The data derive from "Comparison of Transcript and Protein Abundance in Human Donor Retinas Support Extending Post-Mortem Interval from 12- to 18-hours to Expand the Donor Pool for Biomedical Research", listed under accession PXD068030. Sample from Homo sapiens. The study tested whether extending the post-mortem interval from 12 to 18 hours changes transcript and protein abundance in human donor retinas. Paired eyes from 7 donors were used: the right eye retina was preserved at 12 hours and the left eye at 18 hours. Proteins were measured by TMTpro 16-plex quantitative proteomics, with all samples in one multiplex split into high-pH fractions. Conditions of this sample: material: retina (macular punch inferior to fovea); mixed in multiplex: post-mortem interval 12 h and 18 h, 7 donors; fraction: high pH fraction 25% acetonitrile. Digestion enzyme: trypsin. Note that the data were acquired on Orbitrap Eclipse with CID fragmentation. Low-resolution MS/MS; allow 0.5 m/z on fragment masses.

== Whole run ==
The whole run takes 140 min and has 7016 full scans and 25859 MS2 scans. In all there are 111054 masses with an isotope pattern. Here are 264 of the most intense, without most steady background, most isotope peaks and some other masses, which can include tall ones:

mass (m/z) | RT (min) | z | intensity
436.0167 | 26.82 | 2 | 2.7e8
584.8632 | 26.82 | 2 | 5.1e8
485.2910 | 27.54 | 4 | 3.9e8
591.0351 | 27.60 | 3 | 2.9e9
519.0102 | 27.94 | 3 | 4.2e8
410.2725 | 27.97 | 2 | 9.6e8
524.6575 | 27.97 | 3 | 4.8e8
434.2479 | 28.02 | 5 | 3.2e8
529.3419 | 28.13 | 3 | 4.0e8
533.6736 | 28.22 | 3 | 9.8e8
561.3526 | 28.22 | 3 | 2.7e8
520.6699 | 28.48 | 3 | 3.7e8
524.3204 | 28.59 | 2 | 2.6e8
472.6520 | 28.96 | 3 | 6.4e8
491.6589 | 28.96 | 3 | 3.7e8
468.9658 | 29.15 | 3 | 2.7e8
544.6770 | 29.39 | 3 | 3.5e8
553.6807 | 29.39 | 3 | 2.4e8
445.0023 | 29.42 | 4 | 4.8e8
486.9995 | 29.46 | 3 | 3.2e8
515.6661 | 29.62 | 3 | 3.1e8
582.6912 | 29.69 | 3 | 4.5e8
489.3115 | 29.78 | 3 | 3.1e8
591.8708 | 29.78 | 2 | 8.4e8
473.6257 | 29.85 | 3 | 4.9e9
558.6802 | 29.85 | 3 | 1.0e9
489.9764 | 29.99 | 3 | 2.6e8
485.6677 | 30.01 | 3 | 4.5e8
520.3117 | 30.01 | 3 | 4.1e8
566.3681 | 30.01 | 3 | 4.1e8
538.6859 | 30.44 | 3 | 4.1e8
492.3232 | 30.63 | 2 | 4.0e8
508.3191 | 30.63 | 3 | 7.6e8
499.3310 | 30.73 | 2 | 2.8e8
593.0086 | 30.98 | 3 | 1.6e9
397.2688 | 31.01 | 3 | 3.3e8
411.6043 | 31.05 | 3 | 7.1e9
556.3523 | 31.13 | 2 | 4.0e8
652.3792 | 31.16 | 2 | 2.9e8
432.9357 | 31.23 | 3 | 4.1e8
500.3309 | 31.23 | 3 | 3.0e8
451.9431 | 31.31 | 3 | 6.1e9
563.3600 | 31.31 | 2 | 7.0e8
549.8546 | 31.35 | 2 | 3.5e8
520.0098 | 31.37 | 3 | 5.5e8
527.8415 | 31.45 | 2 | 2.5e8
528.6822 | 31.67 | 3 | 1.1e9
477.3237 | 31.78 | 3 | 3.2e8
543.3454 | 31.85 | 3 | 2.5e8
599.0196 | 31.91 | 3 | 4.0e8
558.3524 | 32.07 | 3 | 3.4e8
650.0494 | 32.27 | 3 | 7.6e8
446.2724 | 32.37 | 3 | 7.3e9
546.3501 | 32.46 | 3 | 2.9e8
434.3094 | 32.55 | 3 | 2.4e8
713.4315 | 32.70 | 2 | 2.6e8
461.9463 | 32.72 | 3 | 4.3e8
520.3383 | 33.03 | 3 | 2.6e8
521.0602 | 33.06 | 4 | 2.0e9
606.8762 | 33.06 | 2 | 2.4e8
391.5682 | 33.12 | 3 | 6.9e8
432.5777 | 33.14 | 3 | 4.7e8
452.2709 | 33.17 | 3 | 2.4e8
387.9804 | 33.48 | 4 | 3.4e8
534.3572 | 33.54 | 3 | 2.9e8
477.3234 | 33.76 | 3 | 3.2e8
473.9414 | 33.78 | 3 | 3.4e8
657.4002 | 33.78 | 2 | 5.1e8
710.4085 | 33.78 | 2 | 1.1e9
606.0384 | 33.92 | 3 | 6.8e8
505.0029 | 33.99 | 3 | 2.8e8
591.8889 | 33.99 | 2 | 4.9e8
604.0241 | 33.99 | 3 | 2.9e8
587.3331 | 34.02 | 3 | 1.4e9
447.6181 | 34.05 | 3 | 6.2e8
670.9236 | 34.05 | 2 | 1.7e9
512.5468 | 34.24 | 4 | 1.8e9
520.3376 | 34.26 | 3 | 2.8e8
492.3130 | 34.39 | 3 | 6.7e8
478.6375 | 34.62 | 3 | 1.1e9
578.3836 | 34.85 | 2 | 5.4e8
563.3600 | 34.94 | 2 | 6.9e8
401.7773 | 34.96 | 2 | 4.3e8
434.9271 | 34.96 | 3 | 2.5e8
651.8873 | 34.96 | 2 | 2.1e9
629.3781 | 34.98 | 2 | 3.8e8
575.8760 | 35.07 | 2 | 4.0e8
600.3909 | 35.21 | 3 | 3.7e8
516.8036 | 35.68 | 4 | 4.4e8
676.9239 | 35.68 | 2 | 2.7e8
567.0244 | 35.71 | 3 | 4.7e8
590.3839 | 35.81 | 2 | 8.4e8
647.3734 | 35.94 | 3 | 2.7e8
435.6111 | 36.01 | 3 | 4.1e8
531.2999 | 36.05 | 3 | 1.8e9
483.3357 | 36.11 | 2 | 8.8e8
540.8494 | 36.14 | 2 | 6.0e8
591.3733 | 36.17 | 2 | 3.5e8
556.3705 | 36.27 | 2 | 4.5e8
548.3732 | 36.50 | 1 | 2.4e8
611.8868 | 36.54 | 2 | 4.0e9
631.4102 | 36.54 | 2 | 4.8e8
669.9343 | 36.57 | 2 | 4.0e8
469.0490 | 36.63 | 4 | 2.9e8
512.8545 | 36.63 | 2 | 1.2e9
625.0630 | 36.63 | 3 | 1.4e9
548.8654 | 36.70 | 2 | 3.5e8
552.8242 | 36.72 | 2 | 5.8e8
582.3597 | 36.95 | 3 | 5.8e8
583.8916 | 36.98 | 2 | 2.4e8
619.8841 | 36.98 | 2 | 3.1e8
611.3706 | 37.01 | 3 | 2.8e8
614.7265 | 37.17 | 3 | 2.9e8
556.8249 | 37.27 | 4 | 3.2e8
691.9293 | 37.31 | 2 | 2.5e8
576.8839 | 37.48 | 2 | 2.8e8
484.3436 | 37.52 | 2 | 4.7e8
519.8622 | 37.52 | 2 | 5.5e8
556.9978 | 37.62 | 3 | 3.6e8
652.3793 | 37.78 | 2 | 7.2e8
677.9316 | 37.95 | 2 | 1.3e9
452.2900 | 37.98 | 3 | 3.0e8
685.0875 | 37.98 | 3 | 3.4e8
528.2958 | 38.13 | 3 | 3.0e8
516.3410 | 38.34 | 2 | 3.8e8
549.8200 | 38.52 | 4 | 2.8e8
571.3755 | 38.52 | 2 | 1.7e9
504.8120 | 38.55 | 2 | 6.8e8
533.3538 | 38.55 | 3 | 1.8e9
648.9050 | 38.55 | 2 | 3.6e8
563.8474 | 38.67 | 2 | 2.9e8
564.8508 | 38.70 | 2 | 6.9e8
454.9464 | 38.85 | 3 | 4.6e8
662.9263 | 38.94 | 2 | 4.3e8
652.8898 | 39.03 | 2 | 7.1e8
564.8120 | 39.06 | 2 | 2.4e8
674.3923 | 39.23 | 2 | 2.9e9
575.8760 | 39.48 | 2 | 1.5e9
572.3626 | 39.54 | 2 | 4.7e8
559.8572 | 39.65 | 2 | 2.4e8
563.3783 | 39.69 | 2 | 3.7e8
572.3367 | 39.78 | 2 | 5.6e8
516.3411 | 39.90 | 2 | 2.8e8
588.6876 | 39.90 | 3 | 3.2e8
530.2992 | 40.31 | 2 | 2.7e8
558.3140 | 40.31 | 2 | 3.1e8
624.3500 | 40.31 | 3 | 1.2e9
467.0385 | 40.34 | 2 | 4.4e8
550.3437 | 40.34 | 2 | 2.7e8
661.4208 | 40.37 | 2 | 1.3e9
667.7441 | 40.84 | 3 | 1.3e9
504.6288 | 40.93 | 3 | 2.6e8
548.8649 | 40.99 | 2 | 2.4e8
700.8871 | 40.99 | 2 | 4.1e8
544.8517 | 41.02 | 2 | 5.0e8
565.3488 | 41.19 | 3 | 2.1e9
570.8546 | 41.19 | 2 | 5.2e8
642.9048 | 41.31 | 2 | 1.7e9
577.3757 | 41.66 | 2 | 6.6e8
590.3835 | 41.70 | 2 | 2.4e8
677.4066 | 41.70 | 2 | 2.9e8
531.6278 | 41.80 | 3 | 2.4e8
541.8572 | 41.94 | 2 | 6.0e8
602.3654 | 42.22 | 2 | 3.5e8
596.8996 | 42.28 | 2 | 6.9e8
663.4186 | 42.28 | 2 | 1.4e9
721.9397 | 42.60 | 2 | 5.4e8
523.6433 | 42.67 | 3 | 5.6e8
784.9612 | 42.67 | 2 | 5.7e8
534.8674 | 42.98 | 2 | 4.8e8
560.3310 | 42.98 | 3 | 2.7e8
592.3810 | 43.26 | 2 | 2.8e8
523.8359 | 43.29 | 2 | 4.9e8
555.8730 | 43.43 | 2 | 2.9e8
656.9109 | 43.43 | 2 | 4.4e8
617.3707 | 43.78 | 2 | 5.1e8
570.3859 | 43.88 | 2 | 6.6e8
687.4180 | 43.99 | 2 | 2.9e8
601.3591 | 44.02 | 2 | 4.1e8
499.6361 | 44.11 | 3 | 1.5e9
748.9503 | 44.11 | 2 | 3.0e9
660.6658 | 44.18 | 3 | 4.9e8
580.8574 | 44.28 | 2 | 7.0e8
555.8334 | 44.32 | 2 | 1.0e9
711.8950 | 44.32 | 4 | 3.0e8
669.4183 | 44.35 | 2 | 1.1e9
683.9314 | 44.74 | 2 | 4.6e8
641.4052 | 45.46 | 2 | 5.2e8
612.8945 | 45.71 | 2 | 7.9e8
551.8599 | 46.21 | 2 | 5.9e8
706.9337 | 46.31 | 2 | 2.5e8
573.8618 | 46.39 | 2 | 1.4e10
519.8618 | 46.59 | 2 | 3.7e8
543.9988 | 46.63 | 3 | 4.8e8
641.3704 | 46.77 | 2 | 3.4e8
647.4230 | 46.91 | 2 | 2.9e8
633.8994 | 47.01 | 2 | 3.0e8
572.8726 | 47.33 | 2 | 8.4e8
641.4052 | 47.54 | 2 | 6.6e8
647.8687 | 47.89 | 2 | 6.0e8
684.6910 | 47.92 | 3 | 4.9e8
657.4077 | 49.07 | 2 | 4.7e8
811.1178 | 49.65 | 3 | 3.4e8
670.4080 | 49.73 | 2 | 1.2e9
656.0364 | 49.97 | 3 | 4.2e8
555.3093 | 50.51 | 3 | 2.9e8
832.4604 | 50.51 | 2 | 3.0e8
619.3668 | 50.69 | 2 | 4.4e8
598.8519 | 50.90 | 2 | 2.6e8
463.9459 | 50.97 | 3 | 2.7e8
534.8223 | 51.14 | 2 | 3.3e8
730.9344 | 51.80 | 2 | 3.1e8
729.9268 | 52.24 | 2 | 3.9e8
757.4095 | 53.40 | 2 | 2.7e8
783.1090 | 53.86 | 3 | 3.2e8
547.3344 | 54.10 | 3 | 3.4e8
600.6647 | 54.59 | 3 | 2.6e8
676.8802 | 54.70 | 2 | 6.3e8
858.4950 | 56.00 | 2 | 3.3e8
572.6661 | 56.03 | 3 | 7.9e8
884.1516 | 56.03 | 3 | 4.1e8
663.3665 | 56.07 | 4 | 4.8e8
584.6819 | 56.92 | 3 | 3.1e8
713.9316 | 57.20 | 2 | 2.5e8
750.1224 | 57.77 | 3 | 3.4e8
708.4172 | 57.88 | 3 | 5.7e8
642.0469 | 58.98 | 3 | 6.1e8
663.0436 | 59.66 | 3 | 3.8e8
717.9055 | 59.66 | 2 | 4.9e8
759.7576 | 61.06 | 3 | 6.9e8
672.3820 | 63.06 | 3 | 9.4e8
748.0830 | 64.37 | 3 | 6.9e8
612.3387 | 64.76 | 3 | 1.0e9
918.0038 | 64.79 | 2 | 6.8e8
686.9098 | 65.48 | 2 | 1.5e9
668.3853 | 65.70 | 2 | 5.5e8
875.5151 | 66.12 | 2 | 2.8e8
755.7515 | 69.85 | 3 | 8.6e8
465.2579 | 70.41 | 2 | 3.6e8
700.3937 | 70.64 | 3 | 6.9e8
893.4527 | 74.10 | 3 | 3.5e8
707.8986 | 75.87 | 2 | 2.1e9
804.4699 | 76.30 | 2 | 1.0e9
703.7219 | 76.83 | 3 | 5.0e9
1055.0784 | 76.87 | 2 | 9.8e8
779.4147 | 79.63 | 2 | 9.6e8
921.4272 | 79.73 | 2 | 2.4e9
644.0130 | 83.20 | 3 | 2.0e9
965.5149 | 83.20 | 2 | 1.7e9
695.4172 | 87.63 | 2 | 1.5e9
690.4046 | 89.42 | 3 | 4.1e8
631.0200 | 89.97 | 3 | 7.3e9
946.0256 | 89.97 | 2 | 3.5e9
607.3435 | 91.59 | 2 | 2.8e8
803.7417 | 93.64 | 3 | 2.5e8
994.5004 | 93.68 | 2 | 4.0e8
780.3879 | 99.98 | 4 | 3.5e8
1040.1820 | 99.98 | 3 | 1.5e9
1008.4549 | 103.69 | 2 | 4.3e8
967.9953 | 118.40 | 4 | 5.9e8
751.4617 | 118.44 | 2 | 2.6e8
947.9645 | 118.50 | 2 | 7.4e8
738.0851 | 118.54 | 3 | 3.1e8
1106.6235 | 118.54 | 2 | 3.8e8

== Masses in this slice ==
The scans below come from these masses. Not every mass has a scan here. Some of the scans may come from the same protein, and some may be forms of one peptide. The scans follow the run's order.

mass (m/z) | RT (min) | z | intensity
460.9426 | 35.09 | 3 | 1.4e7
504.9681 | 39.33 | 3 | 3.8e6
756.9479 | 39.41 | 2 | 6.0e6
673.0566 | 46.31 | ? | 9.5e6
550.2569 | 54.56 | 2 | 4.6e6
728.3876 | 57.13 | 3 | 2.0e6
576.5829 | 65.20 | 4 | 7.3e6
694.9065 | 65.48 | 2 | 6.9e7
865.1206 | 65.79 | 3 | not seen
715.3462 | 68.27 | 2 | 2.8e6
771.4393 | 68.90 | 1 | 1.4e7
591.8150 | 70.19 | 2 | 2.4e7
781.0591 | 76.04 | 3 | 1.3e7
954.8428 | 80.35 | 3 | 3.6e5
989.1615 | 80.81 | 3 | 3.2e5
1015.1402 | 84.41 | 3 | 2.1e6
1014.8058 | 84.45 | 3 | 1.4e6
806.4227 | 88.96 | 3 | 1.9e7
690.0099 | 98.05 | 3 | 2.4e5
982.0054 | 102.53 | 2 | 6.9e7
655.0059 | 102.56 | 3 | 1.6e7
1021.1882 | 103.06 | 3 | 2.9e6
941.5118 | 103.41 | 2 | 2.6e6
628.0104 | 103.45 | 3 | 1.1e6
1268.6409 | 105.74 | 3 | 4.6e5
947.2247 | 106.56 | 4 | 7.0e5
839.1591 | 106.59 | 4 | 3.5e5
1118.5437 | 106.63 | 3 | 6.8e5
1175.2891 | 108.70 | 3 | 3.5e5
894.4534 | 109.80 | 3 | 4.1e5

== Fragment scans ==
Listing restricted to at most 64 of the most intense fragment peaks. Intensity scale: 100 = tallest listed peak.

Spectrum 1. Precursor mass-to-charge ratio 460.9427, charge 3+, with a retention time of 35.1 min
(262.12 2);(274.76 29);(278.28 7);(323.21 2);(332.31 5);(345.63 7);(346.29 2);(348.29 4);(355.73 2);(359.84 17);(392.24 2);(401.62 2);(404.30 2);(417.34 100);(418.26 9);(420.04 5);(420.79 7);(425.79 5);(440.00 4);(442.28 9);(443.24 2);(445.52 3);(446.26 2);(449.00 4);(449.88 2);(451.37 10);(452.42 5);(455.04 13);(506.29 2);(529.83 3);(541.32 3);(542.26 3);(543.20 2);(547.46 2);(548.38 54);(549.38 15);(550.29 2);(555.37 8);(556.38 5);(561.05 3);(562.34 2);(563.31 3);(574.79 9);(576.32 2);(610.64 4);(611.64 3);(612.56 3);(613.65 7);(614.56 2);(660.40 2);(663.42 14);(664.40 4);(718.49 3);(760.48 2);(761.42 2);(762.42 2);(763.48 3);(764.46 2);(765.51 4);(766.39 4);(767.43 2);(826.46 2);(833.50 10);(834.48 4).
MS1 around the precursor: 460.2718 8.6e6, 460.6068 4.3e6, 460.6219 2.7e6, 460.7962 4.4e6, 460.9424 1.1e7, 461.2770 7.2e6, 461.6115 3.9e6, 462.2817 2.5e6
Assignment: (tmtpro)-GWSTPPK(tmtpro), probability 75%
Ion assignments: {"274.76": "y2^2+ or b2^2+", "359.84": "b4-18^2+", "417.34": "y5^2+ or b5^2+", "451.37": "y1", "455.04": "p-18^3+", "548.38": "y2 or b2", "833.50": "y5 or b5"}

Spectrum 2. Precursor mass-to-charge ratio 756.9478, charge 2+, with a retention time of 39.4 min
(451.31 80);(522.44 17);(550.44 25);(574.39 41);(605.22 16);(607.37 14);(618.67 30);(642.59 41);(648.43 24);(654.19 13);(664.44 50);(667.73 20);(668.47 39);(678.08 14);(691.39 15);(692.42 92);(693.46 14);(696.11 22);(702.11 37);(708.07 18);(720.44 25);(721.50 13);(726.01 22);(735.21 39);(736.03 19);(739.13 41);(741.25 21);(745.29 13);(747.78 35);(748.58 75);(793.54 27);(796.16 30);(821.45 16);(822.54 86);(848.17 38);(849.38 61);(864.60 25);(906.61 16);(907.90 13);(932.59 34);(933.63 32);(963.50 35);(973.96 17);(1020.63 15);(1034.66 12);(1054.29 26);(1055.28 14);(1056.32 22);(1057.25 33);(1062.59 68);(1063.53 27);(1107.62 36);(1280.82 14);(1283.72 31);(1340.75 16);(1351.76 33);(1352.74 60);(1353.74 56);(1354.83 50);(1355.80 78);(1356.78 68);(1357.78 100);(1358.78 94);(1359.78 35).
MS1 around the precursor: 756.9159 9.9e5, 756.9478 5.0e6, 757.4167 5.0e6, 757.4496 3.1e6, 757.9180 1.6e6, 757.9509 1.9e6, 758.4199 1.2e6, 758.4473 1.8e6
Assignment: (tmtpro)-TSNLENVK(tmtpro), probability 99%
Ion assignments: {"451.31": "y1", "550.44": "y2", "607.37": "b3", "664.44": "y3", "720.44": "b4", "721.50": "b4 isotope", "747.78": "p-18^2+", "793.54": "y4", "821.45": "a5", "849.38": "b5", "906.61": "y5", "963.50": "b6", "1020.63": "y6", "1062.59": "b7", "1063.53": "b7 isotope", "1107.62": "y7"}

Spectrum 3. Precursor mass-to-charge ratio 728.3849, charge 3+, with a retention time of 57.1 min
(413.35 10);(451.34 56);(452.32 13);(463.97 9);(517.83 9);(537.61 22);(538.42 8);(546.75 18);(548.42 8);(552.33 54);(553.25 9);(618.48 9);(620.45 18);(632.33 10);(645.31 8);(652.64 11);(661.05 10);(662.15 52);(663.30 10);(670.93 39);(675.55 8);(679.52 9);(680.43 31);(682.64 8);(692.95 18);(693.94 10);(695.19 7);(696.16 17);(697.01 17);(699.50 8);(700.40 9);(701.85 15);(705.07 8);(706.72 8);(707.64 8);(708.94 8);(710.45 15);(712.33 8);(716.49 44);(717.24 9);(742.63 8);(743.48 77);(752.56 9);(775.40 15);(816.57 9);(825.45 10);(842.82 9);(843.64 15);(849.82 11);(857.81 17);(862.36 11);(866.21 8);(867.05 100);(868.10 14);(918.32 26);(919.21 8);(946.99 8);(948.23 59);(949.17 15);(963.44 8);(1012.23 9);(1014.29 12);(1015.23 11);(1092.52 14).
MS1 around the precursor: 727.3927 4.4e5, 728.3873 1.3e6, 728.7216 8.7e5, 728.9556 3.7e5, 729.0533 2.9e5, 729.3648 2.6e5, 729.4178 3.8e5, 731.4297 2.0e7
Assignment: (tmtpro)-QNDISTEFTYQTK(tmtpro), probability 99%
Ion assignments: {"451.34": "y1", "452.32": "y1 isotope", "546.75": "b7^2+ or y6^2+", "552.33": "y2", "553.25": "y2 isotope", "620.45": "b8^2+", "645.31": "b3-17", "662.15": "b9-18^2+ or b3", "670.93": "b9^2+", "680.43": "y3", "705.07": "y9^2+", "743.48": "b10-18^2+", "752.56": "b10^2+ or y10-18^2+", "775.40": "b4", "816.57": "b11^2+", "825.45": "y4-18", "862.36": "b5", "867.05": "b12^2+", "963.44": "b6", "1092.52": "b7"}

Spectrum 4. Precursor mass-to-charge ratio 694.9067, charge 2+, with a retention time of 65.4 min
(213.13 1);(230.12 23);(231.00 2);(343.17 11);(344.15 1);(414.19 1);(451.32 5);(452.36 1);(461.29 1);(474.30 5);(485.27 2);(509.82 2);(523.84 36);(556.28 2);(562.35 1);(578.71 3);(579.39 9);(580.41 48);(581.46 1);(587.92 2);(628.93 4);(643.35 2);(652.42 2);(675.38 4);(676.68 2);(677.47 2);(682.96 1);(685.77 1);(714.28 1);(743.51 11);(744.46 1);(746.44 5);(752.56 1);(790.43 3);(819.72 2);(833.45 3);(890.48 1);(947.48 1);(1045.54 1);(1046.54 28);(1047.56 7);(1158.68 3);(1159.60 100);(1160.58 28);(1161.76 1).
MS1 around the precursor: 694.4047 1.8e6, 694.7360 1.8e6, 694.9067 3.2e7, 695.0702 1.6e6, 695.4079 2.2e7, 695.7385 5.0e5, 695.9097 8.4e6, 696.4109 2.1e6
Assignment: (tmtpro)-GVTIASGGVLPN, probability 99%
Ion assignments: {"230.12": "y2", "343.17": "y3", "643.35": "y7", "675.38": "b4", "746.44": "b5", "833.45": "b6", "890.48": "b7", "947.48": "b8", "1046.54": "b9", "1047.56": "b9 isotope", "1159.60": "b10", "1160.58": "b10 isotope"}

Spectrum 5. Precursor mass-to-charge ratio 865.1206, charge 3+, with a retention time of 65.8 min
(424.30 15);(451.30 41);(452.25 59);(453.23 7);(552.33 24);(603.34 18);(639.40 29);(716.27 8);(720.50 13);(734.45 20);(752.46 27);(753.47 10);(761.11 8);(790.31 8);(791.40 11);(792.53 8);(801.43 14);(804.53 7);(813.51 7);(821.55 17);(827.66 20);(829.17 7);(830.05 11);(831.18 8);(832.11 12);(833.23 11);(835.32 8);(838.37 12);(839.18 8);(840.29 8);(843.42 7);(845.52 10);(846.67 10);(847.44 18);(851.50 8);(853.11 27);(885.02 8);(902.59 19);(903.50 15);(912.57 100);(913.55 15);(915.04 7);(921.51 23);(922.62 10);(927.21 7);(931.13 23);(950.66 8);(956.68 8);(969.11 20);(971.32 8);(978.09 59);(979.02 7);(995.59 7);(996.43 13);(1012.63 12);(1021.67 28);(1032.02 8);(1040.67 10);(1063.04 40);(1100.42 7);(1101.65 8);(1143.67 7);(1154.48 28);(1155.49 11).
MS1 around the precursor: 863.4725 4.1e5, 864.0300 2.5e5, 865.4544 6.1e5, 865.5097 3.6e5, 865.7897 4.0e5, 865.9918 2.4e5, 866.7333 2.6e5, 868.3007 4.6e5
Assignment: (tmtpro)-SADSTTEGTPADGFTVLSTK(tmtpro), probability 90%
Ion assignments: {"451.30": "y1", "552.33": "y2", "639.40": "y3", "720.50": "y11^2+", "734.45": "y4-18", "752.46": "y4", "753.47": "y4 isotope", "821.55": "b14^2+", "851.50": "y5", "912.57": "b16-18^2+", "921.51": "b16^2+", "969.11": "b17-18^2+", "978.09": "b17^2+", "996.43": "b7", "1012.63": "b18-18^2+", "1021.67": "b18^2+", "1063.04": "b19-18^2+", "1101.65": "y19^2+", "1154.48": "b9", "1155.49": "b9 isotope"}

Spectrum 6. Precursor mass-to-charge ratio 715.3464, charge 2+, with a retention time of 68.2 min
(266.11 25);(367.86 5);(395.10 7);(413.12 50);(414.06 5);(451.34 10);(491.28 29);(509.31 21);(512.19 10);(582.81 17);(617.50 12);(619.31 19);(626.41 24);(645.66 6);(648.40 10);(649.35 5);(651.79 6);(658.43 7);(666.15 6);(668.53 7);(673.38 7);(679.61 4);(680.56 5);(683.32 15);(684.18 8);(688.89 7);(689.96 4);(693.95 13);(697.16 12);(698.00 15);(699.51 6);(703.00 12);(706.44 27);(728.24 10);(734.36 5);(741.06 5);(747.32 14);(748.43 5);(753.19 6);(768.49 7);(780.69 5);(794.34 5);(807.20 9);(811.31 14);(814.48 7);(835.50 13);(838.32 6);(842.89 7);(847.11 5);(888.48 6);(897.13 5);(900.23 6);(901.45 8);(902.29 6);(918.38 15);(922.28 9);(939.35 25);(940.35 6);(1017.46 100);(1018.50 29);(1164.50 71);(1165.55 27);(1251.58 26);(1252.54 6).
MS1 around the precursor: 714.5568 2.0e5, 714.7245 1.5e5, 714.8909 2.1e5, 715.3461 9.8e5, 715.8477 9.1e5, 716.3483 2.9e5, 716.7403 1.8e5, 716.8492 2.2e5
Assignment: (tmtpro)-WQQGNVFSC(cam), probability 99%
Ion assignments: {"266.11": "y2", "395.10": "y3-18", "413.12": "y3", "414.06": "y3 isotope", "491.28": "b1", "512.19": "y4", "619.31": "b2", "666.15": "y6-17", "683.32": "y6", "684.18": "y6 isotope", "706.44": "p-18^2+", "747.32": "b3", "748.43": "b3 isotope", "794.34": "y7-17", "811.31": "y7", "901.45": "b5-17", "902.29": "b5-17 isotope", "918.38": "b5", "922.28": "y8-17", "939.35": "y8", "940.35": "y8 isotope", "1017.46": "b6", "1018.50": "b6 isotope", "1164.50": "b7", "1165.55": "b7 isotope", "1251.58": "b8", "1252.54": "b8 isotope"}

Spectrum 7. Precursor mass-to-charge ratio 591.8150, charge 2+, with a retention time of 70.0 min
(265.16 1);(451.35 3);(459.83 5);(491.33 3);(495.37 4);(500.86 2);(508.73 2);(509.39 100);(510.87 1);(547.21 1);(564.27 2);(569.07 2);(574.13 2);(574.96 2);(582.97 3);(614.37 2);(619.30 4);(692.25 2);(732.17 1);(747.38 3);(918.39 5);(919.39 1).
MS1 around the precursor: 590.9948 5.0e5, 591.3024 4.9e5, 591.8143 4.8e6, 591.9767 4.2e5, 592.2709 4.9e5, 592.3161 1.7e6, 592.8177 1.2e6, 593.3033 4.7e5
Compared with scan 6, the neutral mass is about 247.06 Da lighter. Shared peaks include that scan's b1, b2, b3 and b5. Shifted by that mass: scan 6's y4 to 265.16 (y2 here), y7 to 564.27 (y5 here), y8 to 692.25 (y6 here).
Assignment: (tmtpro)-WQQGNVF, probability 80%
Ion assignments: {"265.16": "y2", "491.33": "b1", "564.27": "y5", "582.97": "p-18^2+", "619.30": "b2", "692.25": "y6", "747.38": "b3", "918.39": "b5", "919.39": "b5 isotope"}

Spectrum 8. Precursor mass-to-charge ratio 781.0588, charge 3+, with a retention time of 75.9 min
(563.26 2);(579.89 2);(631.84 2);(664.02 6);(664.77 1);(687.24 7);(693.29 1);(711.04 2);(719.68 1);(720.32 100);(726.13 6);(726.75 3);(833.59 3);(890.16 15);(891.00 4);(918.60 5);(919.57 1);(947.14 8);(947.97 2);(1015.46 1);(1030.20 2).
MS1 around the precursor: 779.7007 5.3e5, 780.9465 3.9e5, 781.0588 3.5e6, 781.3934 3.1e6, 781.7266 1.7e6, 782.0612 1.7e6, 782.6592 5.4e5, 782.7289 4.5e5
Assignment: (tmtpro)-THTC(cam)PPC(cam)PAPELLGGPSVF, probability 90%
Ion assignments: {"563.26": "y6", "579.89": "b7^2+", "664.02": "b9^2+", "833.59": "b12^2+", "890.16": "b13^2+", "947.14": "b15^2+", "1015.46": "y10", "1030.20": "b17-18^2+"}

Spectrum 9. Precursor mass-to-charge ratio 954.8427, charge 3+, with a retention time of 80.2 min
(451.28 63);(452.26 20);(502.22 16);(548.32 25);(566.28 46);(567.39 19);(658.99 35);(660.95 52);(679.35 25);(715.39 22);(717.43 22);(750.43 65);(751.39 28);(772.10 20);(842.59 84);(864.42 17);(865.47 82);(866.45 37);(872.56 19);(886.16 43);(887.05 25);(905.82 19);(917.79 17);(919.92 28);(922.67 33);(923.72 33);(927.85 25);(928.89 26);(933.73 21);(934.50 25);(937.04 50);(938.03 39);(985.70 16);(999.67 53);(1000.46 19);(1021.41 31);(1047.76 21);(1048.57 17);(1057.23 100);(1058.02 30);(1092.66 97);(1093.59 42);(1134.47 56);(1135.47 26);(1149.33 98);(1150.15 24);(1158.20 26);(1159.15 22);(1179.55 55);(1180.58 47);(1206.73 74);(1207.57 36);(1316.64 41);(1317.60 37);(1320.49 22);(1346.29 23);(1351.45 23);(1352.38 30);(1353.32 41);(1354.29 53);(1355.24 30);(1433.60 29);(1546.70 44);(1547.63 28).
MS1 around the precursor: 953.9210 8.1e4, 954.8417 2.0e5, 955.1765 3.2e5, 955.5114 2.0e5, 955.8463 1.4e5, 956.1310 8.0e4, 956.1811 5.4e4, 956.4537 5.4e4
Assignment: (tmtpro)-QDNTEELWLLHSNIDAIDK(tmtpro), probability 99%
Ion assignments: {"451.28": "y1", "452.26": "y1 isotope", "548.32": "b2 or y2-18", "566.28": "y2", "567.39": "y2 isotope", "658.99": "y9^2+", "679.35": "y3", "715.39": "y10^2+", "717.43": "b9^2+", "750.43": "y4", "751.39": "y4 isotope", "772.10": "y11^2+", "842.59": "b11^2+", "864.42": "a5", "865.47": "y5", "866.45": "y5 isotope", "886.16": "b12^2+", "999.67": "b14^2+", "1021.41": "b6", "1057.23": "b15^2+", "1092.66": "y7 or b16^2+", "1134.47": "b7", "1135.47": "b7 isotope", "1149.33": "b17^2+", "1158.20": "y17^2+", "1179.55": "y8", "1180.58": "y8 isotope", "1206.73": "b18^2+", "1316.64": "y9", "1317.60": "y9 isotope", "1320.49": "b8", "1433.60": "b9", "1546.70": "b10", "1547.63": "b10 isotope"}

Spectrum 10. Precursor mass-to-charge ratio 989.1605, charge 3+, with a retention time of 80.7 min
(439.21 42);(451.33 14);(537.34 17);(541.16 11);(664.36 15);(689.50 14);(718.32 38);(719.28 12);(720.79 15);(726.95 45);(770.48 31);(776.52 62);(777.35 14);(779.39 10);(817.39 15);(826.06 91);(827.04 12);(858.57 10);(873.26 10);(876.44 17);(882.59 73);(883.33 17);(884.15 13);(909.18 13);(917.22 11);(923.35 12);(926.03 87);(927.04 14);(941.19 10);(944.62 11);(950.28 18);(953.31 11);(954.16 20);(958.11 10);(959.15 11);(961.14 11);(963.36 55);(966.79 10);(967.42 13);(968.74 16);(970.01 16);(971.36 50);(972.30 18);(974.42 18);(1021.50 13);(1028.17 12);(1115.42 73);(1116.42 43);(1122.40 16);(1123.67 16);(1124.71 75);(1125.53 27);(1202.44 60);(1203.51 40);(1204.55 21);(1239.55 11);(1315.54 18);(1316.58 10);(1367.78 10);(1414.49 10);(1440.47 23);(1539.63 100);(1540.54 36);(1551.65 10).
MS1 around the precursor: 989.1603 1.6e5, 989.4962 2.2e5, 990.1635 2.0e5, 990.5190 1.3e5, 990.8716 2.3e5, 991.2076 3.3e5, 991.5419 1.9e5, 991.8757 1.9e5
Assignment: (tmtpro)-AVC(cam)SGEITDSAGVVLSPNWPEPYGR, probability 90%
Ion assignments: {"718.32": "y6", "719.28": "y6 isotope", "726.95": "b12^2+", "776.52": "b13^2+", "779.39": "b5", "826.06": "b14^2+", "882.59": "b15^2+", "926.03": "b16^2+", "974.42": "b17^2+", "1021.50": "b7", "1115.42": "y9", "1116.42": "y9 isotope", "1122.40": "b8 or y21^2+", "1124.71": "b19^2+", "1202.44": "y10", "1203.51": "y10 isotope", "1315.54": "y11", "1316.58": "y11 isotope", "1367.78": "b23^2+", "1414.49": "y12", "1551.65": "b13"}

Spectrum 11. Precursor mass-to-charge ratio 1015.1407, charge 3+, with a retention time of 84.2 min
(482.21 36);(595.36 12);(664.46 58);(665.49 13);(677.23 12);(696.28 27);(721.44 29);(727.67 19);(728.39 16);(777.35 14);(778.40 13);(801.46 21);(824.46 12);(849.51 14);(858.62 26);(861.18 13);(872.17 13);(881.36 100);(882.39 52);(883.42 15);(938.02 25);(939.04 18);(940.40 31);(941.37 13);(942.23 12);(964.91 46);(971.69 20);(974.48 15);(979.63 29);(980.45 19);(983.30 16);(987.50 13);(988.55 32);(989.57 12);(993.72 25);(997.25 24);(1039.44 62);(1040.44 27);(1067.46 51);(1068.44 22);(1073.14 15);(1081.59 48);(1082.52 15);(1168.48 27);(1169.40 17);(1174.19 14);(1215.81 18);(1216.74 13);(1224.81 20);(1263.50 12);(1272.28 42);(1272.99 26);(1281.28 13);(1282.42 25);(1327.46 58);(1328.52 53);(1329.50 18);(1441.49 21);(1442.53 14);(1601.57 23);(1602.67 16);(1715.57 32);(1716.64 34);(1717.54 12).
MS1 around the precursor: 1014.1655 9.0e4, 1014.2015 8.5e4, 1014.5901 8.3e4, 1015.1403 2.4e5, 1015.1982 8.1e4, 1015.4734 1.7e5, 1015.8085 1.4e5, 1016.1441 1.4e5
Assignment: (tmtpro)-QETNYVENN(deam)GFNPYWGQTLC(cam)FR as its M+1 isotope, probability 75% or (tmtpro)-QETNYVEN(deam)NGFNPYWGQTLC(cam)FR as its M+1 isotope, probability 5%
Ion assignments (best match): {"482.21": "y3", "595.36": "y4", "664.46": "y10^2+", "696.28": "y5", "721.44": "y11^2+", "777.35": "b4", "801.46": "b11^2+", "824.46": "y6", "849.51": "b12-18^2+", "858.62": "b12^2+", "881.36": "y7", "882.39": "y7 isotope", "938.02": "y15^2+", "940.40": "b5", "941.37": "b5 isotope", "988.55": "b14^2+", "1039.44": "b6", "1040.44": "b6 isotope", "1067.46": "y8", "1068.44": "y8 isotope", "1081.59": "b15^2+", "1168.48": "b7", "1169.40": "b7 isotope", "1174.19": "b17^2+", "1224.81": "b18^2+", "1272.28": "b19-18^2+", "1281.28": "b19^2+", "1282.42": "b8", "1327.46": "y10", "1328.52": "y10 isotope", "1441.49": "y11", "1442.53": "y11 isotope", "1601.57": "b11", "1602.67": "b11 isotope", "1715.57": "b12", "1716.64": "b12 isotope"}

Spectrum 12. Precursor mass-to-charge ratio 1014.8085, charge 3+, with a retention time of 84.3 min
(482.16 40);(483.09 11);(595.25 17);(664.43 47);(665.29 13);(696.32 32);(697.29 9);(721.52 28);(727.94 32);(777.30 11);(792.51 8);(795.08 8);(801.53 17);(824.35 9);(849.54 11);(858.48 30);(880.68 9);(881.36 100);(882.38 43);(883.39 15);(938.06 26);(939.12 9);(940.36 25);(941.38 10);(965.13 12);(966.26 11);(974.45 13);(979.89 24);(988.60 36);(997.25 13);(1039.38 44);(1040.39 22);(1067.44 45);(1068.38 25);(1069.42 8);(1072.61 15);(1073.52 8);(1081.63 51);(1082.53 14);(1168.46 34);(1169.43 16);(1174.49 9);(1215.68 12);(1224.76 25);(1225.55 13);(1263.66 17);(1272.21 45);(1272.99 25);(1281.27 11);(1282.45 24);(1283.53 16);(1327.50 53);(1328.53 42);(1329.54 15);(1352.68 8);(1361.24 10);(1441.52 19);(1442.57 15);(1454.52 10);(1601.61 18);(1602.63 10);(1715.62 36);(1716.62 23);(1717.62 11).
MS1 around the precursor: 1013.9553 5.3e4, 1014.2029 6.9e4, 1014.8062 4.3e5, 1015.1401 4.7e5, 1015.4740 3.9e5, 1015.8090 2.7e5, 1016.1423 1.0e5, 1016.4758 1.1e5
Assignment: (tmtpro)-QETNYVENN(deam)GFNPYWGQTLC(cam)FR, probability 65% or (tmtpro)-QETNYVEN(deam)NGFNPYWGQTLC(cam)FR, probability 25%
The site of the modification is ambiguous.
Ion assignments (best match): {"482.16": "y3", "483.09": "y3 isotope", "595.25": "y4", "664.43": "y10^2+", "696.32": "y5", "697.29": "y5 isotope", "721.52": "y11^2+", "727.94": "b10^2+", "777.30": "b4", "792.51": "b11-18^2+", "795.08": "y12^2+", "801.53": "b11^2+", "824.35": "y6", "858.48": "b12^2+", "880.68": "y14^2+", "881.36": "y7", "882.38": "y7 isotope", "938.06": "y15^2+", "940.36": "b5", "941.38": "b5 isotope", "988.60": "b14^2+", "1039.38": "b6", "1040.39": "b6 isotope", "1067.44": "y8", "1068.38": "y8 isotope", "1072.61": "b15-18^2+", "1081.63": "b15^2+", "1168.46": "b7", "1169.43": "b7 isotope", "1174.49": "b17^2+", "1215.68": "b18-18^2+", "1224.76": "b18^2+", "1272.21": "b19-18^2+", "1281.27": "b19^2+", "1282.45": "b8", "1283.53": "b8 isotope", "1327.50": "y10", "1328.53": "y10 isotope", "1361.24": "b20^2+", "1441.52": "y11", "1442.57": "y11 isotope", "1454.52": "b10", "1601.61": "b11", "1602.63": "b11 isotope", "1715.62": "b12", "1716.62": "b12 isotope"}

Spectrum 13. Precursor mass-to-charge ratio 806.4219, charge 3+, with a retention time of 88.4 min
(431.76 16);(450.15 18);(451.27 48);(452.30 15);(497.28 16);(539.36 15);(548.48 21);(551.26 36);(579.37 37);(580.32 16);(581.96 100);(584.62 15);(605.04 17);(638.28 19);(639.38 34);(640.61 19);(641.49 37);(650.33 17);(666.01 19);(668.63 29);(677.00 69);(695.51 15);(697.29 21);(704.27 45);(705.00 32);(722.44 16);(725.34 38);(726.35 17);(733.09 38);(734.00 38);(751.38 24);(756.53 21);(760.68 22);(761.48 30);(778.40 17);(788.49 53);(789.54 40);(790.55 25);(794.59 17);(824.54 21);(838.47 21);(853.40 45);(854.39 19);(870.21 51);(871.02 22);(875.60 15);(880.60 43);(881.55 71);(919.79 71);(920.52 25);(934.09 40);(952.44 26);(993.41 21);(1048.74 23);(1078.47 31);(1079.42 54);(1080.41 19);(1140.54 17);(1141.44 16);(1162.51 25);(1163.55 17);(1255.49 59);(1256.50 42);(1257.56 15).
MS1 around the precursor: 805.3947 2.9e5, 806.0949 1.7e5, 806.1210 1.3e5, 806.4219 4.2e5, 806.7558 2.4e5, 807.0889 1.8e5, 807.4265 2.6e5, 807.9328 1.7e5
Assignment: (tmtpro)-DMVTELFDPLVQGEVQHR, probability 99%
Ion assignments: {"539.36": "y4", "551.26": "b2", "581.96": "y10^2+", "639.38": "y11^2+", "650.33": "b3", "677.00": "b9^2+", "725.34": "y6", "726.35": "y6 isotope", "751.38": "b4", "853.40": "y7", "854.39": "y7 isotope", "875.60": "b13^2+ or y15-18^2+", "934.09": "y16^2+", "952.44": "y8", "993.41": "b6", "1140.54": "b7", "1162.51": "y10", "1163.55": "y10 isotope", "1255.49": "b8", "1256.50": "b8 isotope"}

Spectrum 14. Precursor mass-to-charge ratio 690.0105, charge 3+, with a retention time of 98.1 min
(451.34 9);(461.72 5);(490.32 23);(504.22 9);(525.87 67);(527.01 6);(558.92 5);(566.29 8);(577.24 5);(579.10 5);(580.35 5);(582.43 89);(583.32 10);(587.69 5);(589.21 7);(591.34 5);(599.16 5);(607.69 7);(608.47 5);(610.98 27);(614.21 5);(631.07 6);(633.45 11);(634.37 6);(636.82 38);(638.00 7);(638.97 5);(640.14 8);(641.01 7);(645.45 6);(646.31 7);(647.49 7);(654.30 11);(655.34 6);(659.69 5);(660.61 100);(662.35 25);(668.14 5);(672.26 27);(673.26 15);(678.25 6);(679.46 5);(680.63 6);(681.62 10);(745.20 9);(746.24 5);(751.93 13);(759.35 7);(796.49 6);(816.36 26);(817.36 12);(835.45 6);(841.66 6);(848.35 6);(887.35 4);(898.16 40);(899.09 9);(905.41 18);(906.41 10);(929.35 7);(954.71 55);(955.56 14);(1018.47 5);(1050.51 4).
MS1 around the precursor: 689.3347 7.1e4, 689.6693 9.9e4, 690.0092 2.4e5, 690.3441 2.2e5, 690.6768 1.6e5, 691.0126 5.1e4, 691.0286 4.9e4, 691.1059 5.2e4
Assignment: (tmtpro)-TDIC(cam)QGALGDC(cam)WLLAA, probability 90%
Ion assignments: {"525.87": "b7^2+", "582.43": "b8^2+", "610.98": "b9^2+", "848.35": "y7", "898.16": "b13^2+", "905.41": "y8", "906.41": "y8 isotope", "954.71": "b14^2+", "1018.47": "y9", "1050.51": "b7"}

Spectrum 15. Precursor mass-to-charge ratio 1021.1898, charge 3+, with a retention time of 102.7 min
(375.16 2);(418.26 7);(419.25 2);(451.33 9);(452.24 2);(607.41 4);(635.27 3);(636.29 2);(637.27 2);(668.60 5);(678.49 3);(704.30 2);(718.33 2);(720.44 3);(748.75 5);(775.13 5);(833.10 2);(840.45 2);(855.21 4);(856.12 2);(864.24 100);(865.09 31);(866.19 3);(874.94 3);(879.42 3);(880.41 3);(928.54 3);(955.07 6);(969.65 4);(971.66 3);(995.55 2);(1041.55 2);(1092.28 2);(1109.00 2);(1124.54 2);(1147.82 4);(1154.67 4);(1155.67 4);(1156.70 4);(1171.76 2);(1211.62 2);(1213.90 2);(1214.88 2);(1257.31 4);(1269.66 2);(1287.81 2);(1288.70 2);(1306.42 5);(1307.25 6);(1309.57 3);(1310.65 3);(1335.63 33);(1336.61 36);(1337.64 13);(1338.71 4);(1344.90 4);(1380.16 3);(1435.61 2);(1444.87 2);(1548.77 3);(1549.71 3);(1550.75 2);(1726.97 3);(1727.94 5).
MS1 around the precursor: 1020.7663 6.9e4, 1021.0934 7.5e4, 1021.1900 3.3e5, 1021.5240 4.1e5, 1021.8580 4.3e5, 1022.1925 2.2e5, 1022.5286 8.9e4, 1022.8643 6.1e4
Assignment: (tmtpro)-LPPLNSDIGGSSANVPDLMDEFIAER, probability 90%
Ion assignments: {"375.16": "y3", "418.26": "b1", "419.25": "b1 isotope", "635.27": "y5", "775.13": "y13^2+", "864.24": "b15^2+", "879.42": "y7", "1041.55": "b7", "1092.28": "b19^2+", "1154.67": "b8", "1155.67": "b8 isotope", "1211.62": "b9", "1335.63": "y11", "1548.77": "y13", "1549.71": "y13 isotope", "1726.97": "b15"}

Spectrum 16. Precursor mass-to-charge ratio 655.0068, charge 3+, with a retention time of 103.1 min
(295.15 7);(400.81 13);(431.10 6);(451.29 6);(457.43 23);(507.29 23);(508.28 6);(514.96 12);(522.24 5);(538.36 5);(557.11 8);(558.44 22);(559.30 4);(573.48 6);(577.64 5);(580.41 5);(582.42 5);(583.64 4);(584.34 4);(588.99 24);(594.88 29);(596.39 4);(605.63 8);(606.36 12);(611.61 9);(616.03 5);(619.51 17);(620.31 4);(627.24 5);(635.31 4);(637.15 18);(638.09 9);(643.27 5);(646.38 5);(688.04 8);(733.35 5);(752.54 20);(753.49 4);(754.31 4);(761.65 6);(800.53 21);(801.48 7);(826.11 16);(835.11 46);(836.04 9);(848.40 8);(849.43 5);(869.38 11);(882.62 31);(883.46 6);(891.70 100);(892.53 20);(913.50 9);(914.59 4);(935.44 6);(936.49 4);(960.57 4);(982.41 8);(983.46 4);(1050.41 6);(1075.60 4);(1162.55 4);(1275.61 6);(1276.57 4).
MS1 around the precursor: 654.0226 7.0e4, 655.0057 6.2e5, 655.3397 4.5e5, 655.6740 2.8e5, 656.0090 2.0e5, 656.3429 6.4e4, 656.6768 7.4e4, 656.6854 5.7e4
Assignment: (tmtpro)-TTPPVLDSDGSFFLY, probability 90%
Ion assignments: {"295.15": "y2", "400.81": "b5^2+", "457.43": "b6^2+", "507.29": "b2", "508.28": "b2 isotope", "514.96": "b7^2+", "558.44": "b8^2+", "616.03": "b9^2+", "688.04": "b11^2+", "733.35": "y6", "752.54": "b12-18^2+", "800.53": "b5", "801.48": "b5 isotope", "826.11": "b13-18^2+", "835.11": "b13^2+", "848.40": "y7", "849.43": "y7 isotope", "882.62": "b14-18^2+", "891.70": "b14^2+", "913.50": "b6", "914.59": "b6 isotope", "935.44": "y8", "936.49": "y8 isotope", "1050.41": "y9"}

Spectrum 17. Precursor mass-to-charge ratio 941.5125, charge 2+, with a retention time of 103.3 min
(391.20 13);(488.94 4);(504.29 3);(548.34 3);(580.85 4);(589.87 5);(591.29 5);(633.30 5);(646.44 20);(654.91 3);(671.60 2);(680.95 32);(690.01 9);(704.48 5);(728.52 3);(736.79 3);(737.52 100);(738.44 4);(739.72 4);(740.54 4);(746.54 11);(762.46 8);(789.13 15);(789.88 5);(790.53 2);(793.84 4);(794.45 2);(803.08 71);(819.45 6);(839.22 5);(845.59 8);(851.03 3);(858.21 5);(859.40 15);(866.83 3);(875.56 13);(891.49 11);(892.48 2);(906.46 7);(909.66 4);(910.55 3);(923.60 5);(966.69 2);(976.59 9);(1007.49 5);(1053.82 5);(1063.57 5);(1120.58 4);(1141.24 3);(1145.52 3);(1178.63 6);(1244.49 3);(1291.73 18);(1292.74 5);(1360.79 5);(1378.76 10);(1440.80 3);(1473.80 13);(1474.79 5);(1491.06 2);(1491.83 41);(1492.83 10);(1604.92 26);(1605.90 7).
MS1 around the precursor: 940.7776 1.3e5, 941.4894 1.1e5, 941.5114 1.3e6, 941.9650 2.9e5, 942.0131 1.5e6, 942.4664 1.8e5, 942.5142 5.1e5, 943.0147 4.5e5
Assignment: (tmtpro)-QSLELTSDLSILQM, probability 99%
Ion assignments: {"391.20": "y3", "504.29": "y4", "591.29": "y5", "633.30": "b3", "704.48": "y6", "762.46": "b4", "819.45": "y7", "875.56": "b5", "906.46": "y8", "976.59": "b6", "1007.49": "y9", "1063.57": "b7", "1120.58": "y10", "1178.63": "b8", "1291.73": "b9", "1292.74": "b9 isotope", "1360.79": "b10-18", "1378.76": "b10", "1473.80": "b11-18", "1491.83": "b11", "1492.83": "b11 isotope", "1604.92": "b12", "1605.90": "b12 isotope"}

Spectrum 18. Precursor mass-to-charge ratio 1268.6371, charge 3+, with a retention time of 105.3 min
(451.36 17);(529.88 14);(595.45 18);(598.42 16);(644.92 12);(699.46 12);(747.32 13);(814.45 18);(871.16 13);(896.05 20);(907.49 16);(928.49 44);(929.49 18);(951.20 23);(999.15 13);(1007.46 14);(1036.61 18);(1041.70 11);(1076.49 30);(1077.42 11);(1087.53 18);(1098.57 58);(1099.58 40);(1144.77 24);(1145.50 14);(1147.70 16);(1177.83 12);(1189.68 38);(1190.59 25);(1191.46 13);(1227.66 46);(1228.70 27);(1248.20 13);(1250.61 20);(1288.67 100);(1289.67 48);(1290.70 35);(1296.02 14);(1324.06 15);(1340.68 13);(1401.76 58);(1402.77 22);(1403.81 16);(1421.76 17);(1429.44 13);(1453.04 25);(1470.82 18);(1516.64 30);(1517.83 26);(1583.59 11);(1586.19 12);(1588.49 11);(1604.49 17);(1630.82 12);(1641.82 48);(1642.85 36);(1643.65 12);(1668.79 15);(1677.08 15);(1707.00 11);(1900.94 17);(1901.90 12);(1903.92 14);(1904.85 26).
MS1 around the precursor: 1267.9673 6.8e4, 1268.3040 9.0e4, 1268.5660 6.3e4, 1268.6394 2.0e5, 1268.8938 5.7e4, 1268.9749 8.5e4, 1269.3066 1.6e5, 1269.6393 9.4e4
Assignment: (tmtpro)-SPEEVTELVLDNC(cam)LC(cam)VN(deam)GEIEGLNDTFK(tmtpro), probability 90%
Ion assignments: {"451.36": "y1", "595.45": "b8^2+", "598.42": "y2", "699.46": "y3", "747.32": "b4", "814.45": "y4", "871.16": "y13^2+", "896.05": "b13^2+", "928.49": "y5", "951.20": "y14^2+", "1007.46": "y15^2+", "1041.70": "y6", "1076.49": "b7", "1077.42": "b7 isotope", "1087.53": "y16^2+", "1098.57": "y7", "1099.58": "y7 isotope", "1144.77": "y17^2+", "1189.68": "b8", "1190.59": "b8 isotope", "1227.66": "y8", "1228.70": "y8 isotope", "1288.67": "b9", "1289.67": "b9 isotope", "1340.68": "y9", "1401.76": "b10", "1402.77": "b10 isotope", "1429.44": "y22^2+", "1470.82": "y23-18^2+", "1516.64": "b11", "1517.83": "b11 isotope", "1630.82": "b12", "1641.82": "y12", "1642.85": "y12 isotope", "1707.00": "y27^2+", "1900.94": "y14", "1901.90": "y14 isotope", "1903.92": "b14"}

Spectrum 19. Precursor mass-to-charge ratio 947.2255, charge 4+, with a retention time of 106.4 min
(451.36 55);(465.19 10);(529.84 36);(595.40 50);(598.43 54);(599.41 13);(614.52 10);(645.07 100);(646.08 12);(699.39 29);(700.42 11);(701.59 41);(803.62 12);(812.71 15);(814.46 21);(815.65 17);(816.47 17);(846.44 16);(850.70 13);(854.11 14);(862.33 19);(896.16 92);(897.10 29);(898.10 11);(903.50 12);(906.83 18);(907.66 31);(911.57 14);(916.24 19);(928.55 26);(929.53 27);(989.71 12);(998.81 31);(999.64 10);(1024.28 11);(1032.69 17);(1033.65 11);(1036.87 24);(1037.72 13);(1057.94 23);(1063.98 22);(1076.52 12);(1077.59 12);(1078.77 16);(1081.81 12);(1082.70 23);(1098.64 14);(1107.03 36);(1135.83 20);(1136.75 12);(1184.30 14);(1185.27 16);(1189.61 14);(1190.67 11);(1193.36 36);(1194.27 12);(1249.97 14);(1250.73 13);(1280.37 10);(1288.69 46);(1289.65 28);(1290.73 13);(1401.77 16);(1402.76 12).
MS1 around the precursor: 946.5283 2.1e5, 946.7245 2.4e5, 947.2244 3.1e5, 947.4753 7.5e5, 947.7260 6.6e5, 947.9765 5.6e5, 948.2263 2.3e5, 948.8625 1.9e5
Relative to scan 18, the neutral mass is about 18.02 Da lighter. Shared peaks include scan 18's b10, b13^2+, y1, y2, y3, y4, y5 and y7. Shifted by that mass, divided by the ion's charge: that scan's y15^2+ to 998.81, y16^2+ to 1078.77, y17^2+ to 1135.83.
Assignment: (tmtpro)-SPEEVTELVLDNC(cam)LC(cam)VN(-nh3)GEIEGLNDTFK(tmtpro), probability 65%
Ion assignments: {"451.36": "y1", "595.40": "b8^2+", "598.43": "y2", "599.41": "y2 isotope", "614.52": "y8^2+", "645.07": "b9^2+", "699.39": "y3", "700.42": "y3 isotope", "701.59": "b10^2+", "814.46": "y4", "846.44": "b5", "896.16": "b13^2+", "928.55": "y5", "929.53": "b6-18", "998.81": "y15^2+", "1032.69": "b15^2+", "1076.52": "b7", "1078.77": "y16^2+", "1098.64": "y7", "1135.83": "y17^2+", "1189.61": "b8", "1190.67": "b8 isotope", "1193.36": "y18^2+", "1280.37": "b20^2+", "1288.69": "b9", "1289.65": "b9 isotope", "1401.77": "b10", "1402.76": "b10 isotope"}

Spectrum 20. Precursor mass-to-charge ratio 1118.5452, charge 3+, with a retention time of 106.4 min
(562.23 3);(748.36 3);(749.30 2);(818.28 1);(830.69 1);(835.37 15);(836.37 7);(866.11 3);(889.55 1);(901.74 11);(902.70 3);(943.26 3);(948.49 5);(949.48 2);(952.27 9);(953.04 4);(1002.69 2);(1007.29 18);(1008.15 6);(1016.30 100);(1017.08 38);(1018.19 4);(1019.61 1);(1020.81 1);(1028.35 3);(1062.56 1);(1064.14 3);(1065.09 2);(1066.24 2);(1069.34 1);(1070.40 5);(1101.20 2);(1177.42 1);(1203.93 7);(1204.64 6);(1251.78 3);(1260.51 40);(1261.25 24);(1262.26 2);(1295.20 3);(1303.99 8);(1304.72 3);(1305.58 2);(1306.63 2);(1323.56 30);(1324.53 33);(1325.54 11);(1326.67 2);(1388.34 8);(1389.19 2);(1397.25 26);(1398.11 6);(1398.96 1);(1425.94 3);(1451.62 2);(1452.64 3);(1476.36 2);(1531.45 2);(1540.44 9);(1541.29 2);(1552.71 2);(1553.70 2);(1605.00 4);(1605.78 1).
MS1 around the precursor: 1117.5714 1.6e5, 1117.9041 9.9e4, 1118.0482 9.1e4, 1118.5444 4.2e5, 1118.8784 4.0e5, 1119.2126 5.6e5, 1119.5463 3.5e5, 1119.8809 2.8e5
Assignment: (tmtpro)-EVVQELIDEYHAATQPDYISWGTQEQ, probability 99%
Ion assignments: {"562.23": "y5", "748.36": "y6", "835.37": "y7", "836.37": "y7 isotope", "866.11": "b12^2+", "901.74": "b13^2+", "948.49": "y8", "949.48": "y8 isotope", "952.27": "b14^2+", "1002.69": "b6", "1007.29": "b15-18^2+", "1016.30": "b15^2+", "1203.93": "b18^2+", "1260.51": "b19^2+", "1303.99": "b20^2+", "1323.56": "y11", "1451.62": "y12", "1552.71": "y13", "1553.70": "y13 isotope"}

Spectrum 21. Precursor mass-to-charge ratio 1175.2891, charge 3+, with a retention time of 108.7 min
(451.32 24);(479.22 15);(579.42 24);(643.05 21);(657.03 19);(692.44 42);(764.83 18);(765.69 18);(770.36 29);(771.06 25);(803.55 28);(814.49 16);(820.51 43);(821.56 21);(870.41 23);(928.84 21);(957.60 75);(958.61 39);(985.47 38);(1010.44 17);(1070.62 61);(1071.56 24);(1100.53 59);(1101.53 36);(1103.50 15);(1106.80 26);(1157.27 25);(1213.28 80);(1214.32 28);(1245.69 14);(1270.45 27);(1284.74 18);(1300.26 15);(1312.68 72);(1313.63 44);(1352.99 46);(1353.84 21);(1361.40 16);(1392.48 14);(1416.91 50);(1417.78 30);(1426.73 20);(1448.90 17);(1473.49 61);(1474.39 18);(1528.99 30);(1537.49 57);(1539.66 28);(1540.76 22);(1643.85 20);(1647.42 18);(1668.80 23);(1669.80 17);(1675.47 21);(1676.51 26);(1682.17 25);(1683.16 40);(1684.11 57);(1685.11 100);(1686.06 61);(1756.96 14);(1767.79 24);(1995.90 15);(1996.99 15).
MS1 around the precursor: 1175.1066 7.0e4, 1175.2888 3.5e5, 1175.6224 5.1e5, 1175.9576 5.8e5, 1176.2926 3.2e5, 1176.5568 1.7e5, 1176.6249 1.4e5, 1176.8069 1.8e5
Assignment: (tmtpro)-YC(cam)LEDDLVNLEVLDEDTIIHQLQK(tmtpro), probability 99%
Ion assignments: {"451.32": "y1", "479.22": "y5^2+", "579.42": "y2", "643.05": "y8^2+", "692.44": "y3", "820.51": "y4", "821.56": "y4 isotope", "870.41": "b4", "928.84": "y13^2+ or y21^3+", "957.60": "y5", "958.61": "y5 isotope", "985.47": "b5", "1070.62": "y6", "1071.56": "y6 isotope", "1100.53": "b6", "1101.53": "b6 isotope", "1106.80": "y16^2+", "1270.45": "y19^2+", "1284.74": "y8", "1312.68": "b8", "1313.63": "b8 isotope", "1352.99": "b20^2+", "1392.48": "y21^2+", "1416.91": "b21^2+", "1426.73": "b9", "1448.90": "y22^2+", "1473.49": "b22^2+", "1528.99": "y23^2+ or y10", "1537.49": "b23^2+", "1539.66": "b10", "1540.76": "b10 isotope", "1643.85": "y11", "1668.80": "b11", "1669.80": "b11 isotope", "1756.96": "y12", "1767.79": "b12", "1995.90": "b14", "1996.99": "b14 isotope"}

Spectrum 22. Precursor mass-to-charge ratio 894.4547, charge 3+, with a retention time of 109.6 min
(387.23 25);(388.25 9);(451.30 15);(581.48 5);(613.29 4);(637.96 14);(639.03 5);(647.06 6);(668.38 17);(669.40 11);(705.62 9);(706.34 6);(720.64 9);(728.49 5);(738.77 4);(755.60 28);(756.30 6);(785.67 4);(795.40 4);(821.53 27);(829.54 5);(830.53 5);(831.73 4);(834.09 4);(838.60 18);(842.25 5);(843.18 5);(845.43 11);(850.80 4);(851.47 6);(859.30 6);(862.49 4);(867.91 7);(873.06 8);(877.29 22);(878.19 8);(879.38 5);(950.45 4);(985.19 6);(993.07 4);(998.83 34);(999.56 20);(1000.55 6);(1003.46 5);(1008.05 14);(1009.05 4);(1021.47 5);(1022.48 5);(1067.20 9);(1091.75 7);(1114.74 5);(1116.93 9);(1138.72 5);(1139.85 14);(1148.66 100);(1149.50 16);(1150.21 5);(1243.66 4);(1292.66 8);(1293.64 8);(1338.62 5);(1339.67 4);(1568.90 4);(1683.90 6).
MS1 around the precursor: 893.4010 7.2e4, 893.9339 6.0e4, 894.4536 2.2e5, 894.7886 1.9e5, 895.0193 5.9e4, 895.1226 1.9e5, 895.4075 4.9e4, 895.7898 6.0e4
Assignment: (tmtpro)-NEC(cam)LEAGTLFQDPSFPAIPSAL, probability 90%
Ion assignments: {"387.23": "y4", "388.25": "y4 isotope", "668.38": "y7", "720.64": "b10^2+", "821.53": "b4", "950.45": "b5", "998.83": "b15-18^2+", "999.56": "y10", "1000.55": "y10 isotope", "1003.46": "b6-18", "1021.47": "b6", "1091.75": "b17^2+", "1292.66": "b9", "1293.64": "b9 isotope"}

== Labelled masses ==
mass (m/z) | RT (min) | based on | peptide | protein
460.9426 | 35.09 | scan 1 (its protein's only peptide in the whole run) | (tmtpro)-GWSTPPK(tmtpro) (uncertain) | CFHR1 (or a close relative), if the peptide is right (rests on one peptide)
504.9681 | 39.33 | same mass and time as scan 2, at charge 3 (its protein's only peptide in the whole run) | (tmtpro)-TSNLENVK(tmtpro) | HNMT (rests on one peptide)
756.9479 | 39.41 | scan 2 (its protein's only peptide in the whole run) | (tmtpro)-TSNLENVK(tmtpro) | HNMT (rests on one peptide)
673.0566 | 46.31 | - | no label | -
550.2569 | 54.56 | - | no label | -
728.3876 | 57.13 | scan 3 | (tmtpro)-QNDISTEFTYQTK(tmtpro) | RBKS
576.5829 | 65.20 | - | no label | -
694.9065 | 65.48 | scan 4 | (tmtpro)-GVTIASGGVLPN | MACROH2A1
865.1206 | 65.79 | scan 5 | (tmtpro)-SADSTTEGTPADGFTVLSTK(tmtpro) | MACROH2A1
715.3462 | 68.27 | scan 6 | (tmtpro)-WQQGNVFSC(cam) | Immunoglobulin gamma-1 heavy chain (P0DOX5) (or a close relative)
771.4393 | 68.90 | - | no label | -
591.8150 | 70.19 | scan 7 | (tmtpro)-WQQGNVF (uncertain) | Immunoglobulin gamma-1 heavy chain (P0DOX5) (or a close relative), if the peptide is right
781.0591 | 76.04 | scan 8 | (tmtpro)-THTC(cam)PPC(cam)PAPELLGGPSVF | Immunoglobulin gamma-1 heavy chain (P0DOX5) (or a close relative)
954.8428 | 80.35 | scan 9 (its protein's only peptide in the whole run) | (tmtpro)-QDNTEELWLLHSNIDAIDK(tmtpro) | MTMR9 (rests on one peptide)
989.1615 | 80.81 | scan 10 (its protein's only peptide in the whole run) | (tmtpro)-AVC(cam)SGEITDSAGVVLSPNWPEPYGR | SEZ6 (rests on one peptide)
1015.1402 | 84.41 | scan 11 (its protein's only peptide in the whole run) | (tmtpro)-QETNYVENN(deam)GFNPYWGQTLC(cam)FR as its M+1 isotope (uncertain) | PLCD4 (rests on one peptide)
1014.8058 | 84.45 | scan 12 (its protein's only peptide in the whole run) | (tmtpro)-QETNYVENN(deam)GFNPYWGQTLC(cam)FR (site uncertain) | PLCD4 (rests on one peptide)
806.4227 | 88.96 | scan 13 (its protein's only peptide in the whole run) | (tmtpro)-DMVTELFDPLVQGEVQHR | GON7 (rests on one peptide)
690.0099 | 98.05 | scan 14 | (tmtpro)-TDIC(cam)QGALGDC(cam)WLLAA | CAPN2 (or a close relative)
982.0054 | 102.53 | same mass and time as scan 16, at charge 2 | (tmtpro)-TTPPVLDSDGSFFLY | Immunoglobulin gamma-1 heavy chain (P0DOX5) (or a close relative)
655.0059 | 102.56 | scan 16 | (tmtpro)-TTPPVLDSDGSFFLY | Immunoglobulin gamma-1 heavy chain (P0DOX5) (or a close relative)
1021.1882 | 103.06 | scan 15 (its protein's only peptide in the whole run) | (tmtpro)-LPPLNSDIGGSSANVPDLMDEFIAER | RALGAPA1 (rests on one peptide)
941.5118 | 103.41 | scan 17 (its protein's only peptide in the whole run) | (tmtpro)-QSLELTSDLSILQM | SLMAP (rests on one peptide)
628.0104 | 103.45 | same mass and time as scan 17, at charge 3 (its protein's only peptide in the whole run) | (tmtpro)-QSLELTSDLSILQM | SLMAP (rests on one peptide)
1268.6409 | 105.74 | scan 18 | (tmtpro)-SPEEVTELVLDNC(cam)LC(cam)VN(deam)GEIEGLNDTFK(tmtpro) | ANP32E
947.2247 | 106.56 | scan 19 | (tmtpro)-SPEEVTELVLDNC(cam)LC(cam)VN(-nh3)GEIEGLNDTFK(tmtpro) (uncertain) | ANP32E, if the peptide is right
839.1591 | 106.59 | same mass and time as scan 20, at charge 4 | (tmtpro)-EVVQELIDEYHAATQPDYISWGTQEQ | TUBG2
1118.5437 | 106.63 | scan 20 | (tmtpro)-EVVQELIDEYHAATQPDYISWGTQEQ | TUBG2
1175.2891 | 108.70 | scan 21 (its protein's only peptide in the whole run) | (tmtpro)-YC(cam)LEDDLVNLEVLDEDTIIHQLQK(tmtpro) | MYO3B (rests on one peptide)
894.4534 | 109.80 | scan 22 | (tmtpro)-NEC(cam)LEAGTLFQDPSFPAIPSAL | CAPN2

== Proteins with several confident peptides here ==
- Scans 4 and 5: 2 peptides of Core histone macro-H2A.1 (MACROH2A1, O75367). These scans cover residues 97-108 and 170-189 of its 369 residues.
- Scans 6, 8 and 16: 3 peptides of Immunoglobulin gamma-1 heavy chain (P0DOX5). These scans cover residues 225-243, 395-409 and 419-427 of its 449 residues. Each could also come from a close relative. Scan 7 may belong here too.
- Scans 14 and 22: 2 peptides of Calpain-2 catalytic subunit (CAPN2, P17655). These scans cover residues 37-58 and 95-110 of its 700 residues. 1 of the peptides could also come from a close relative.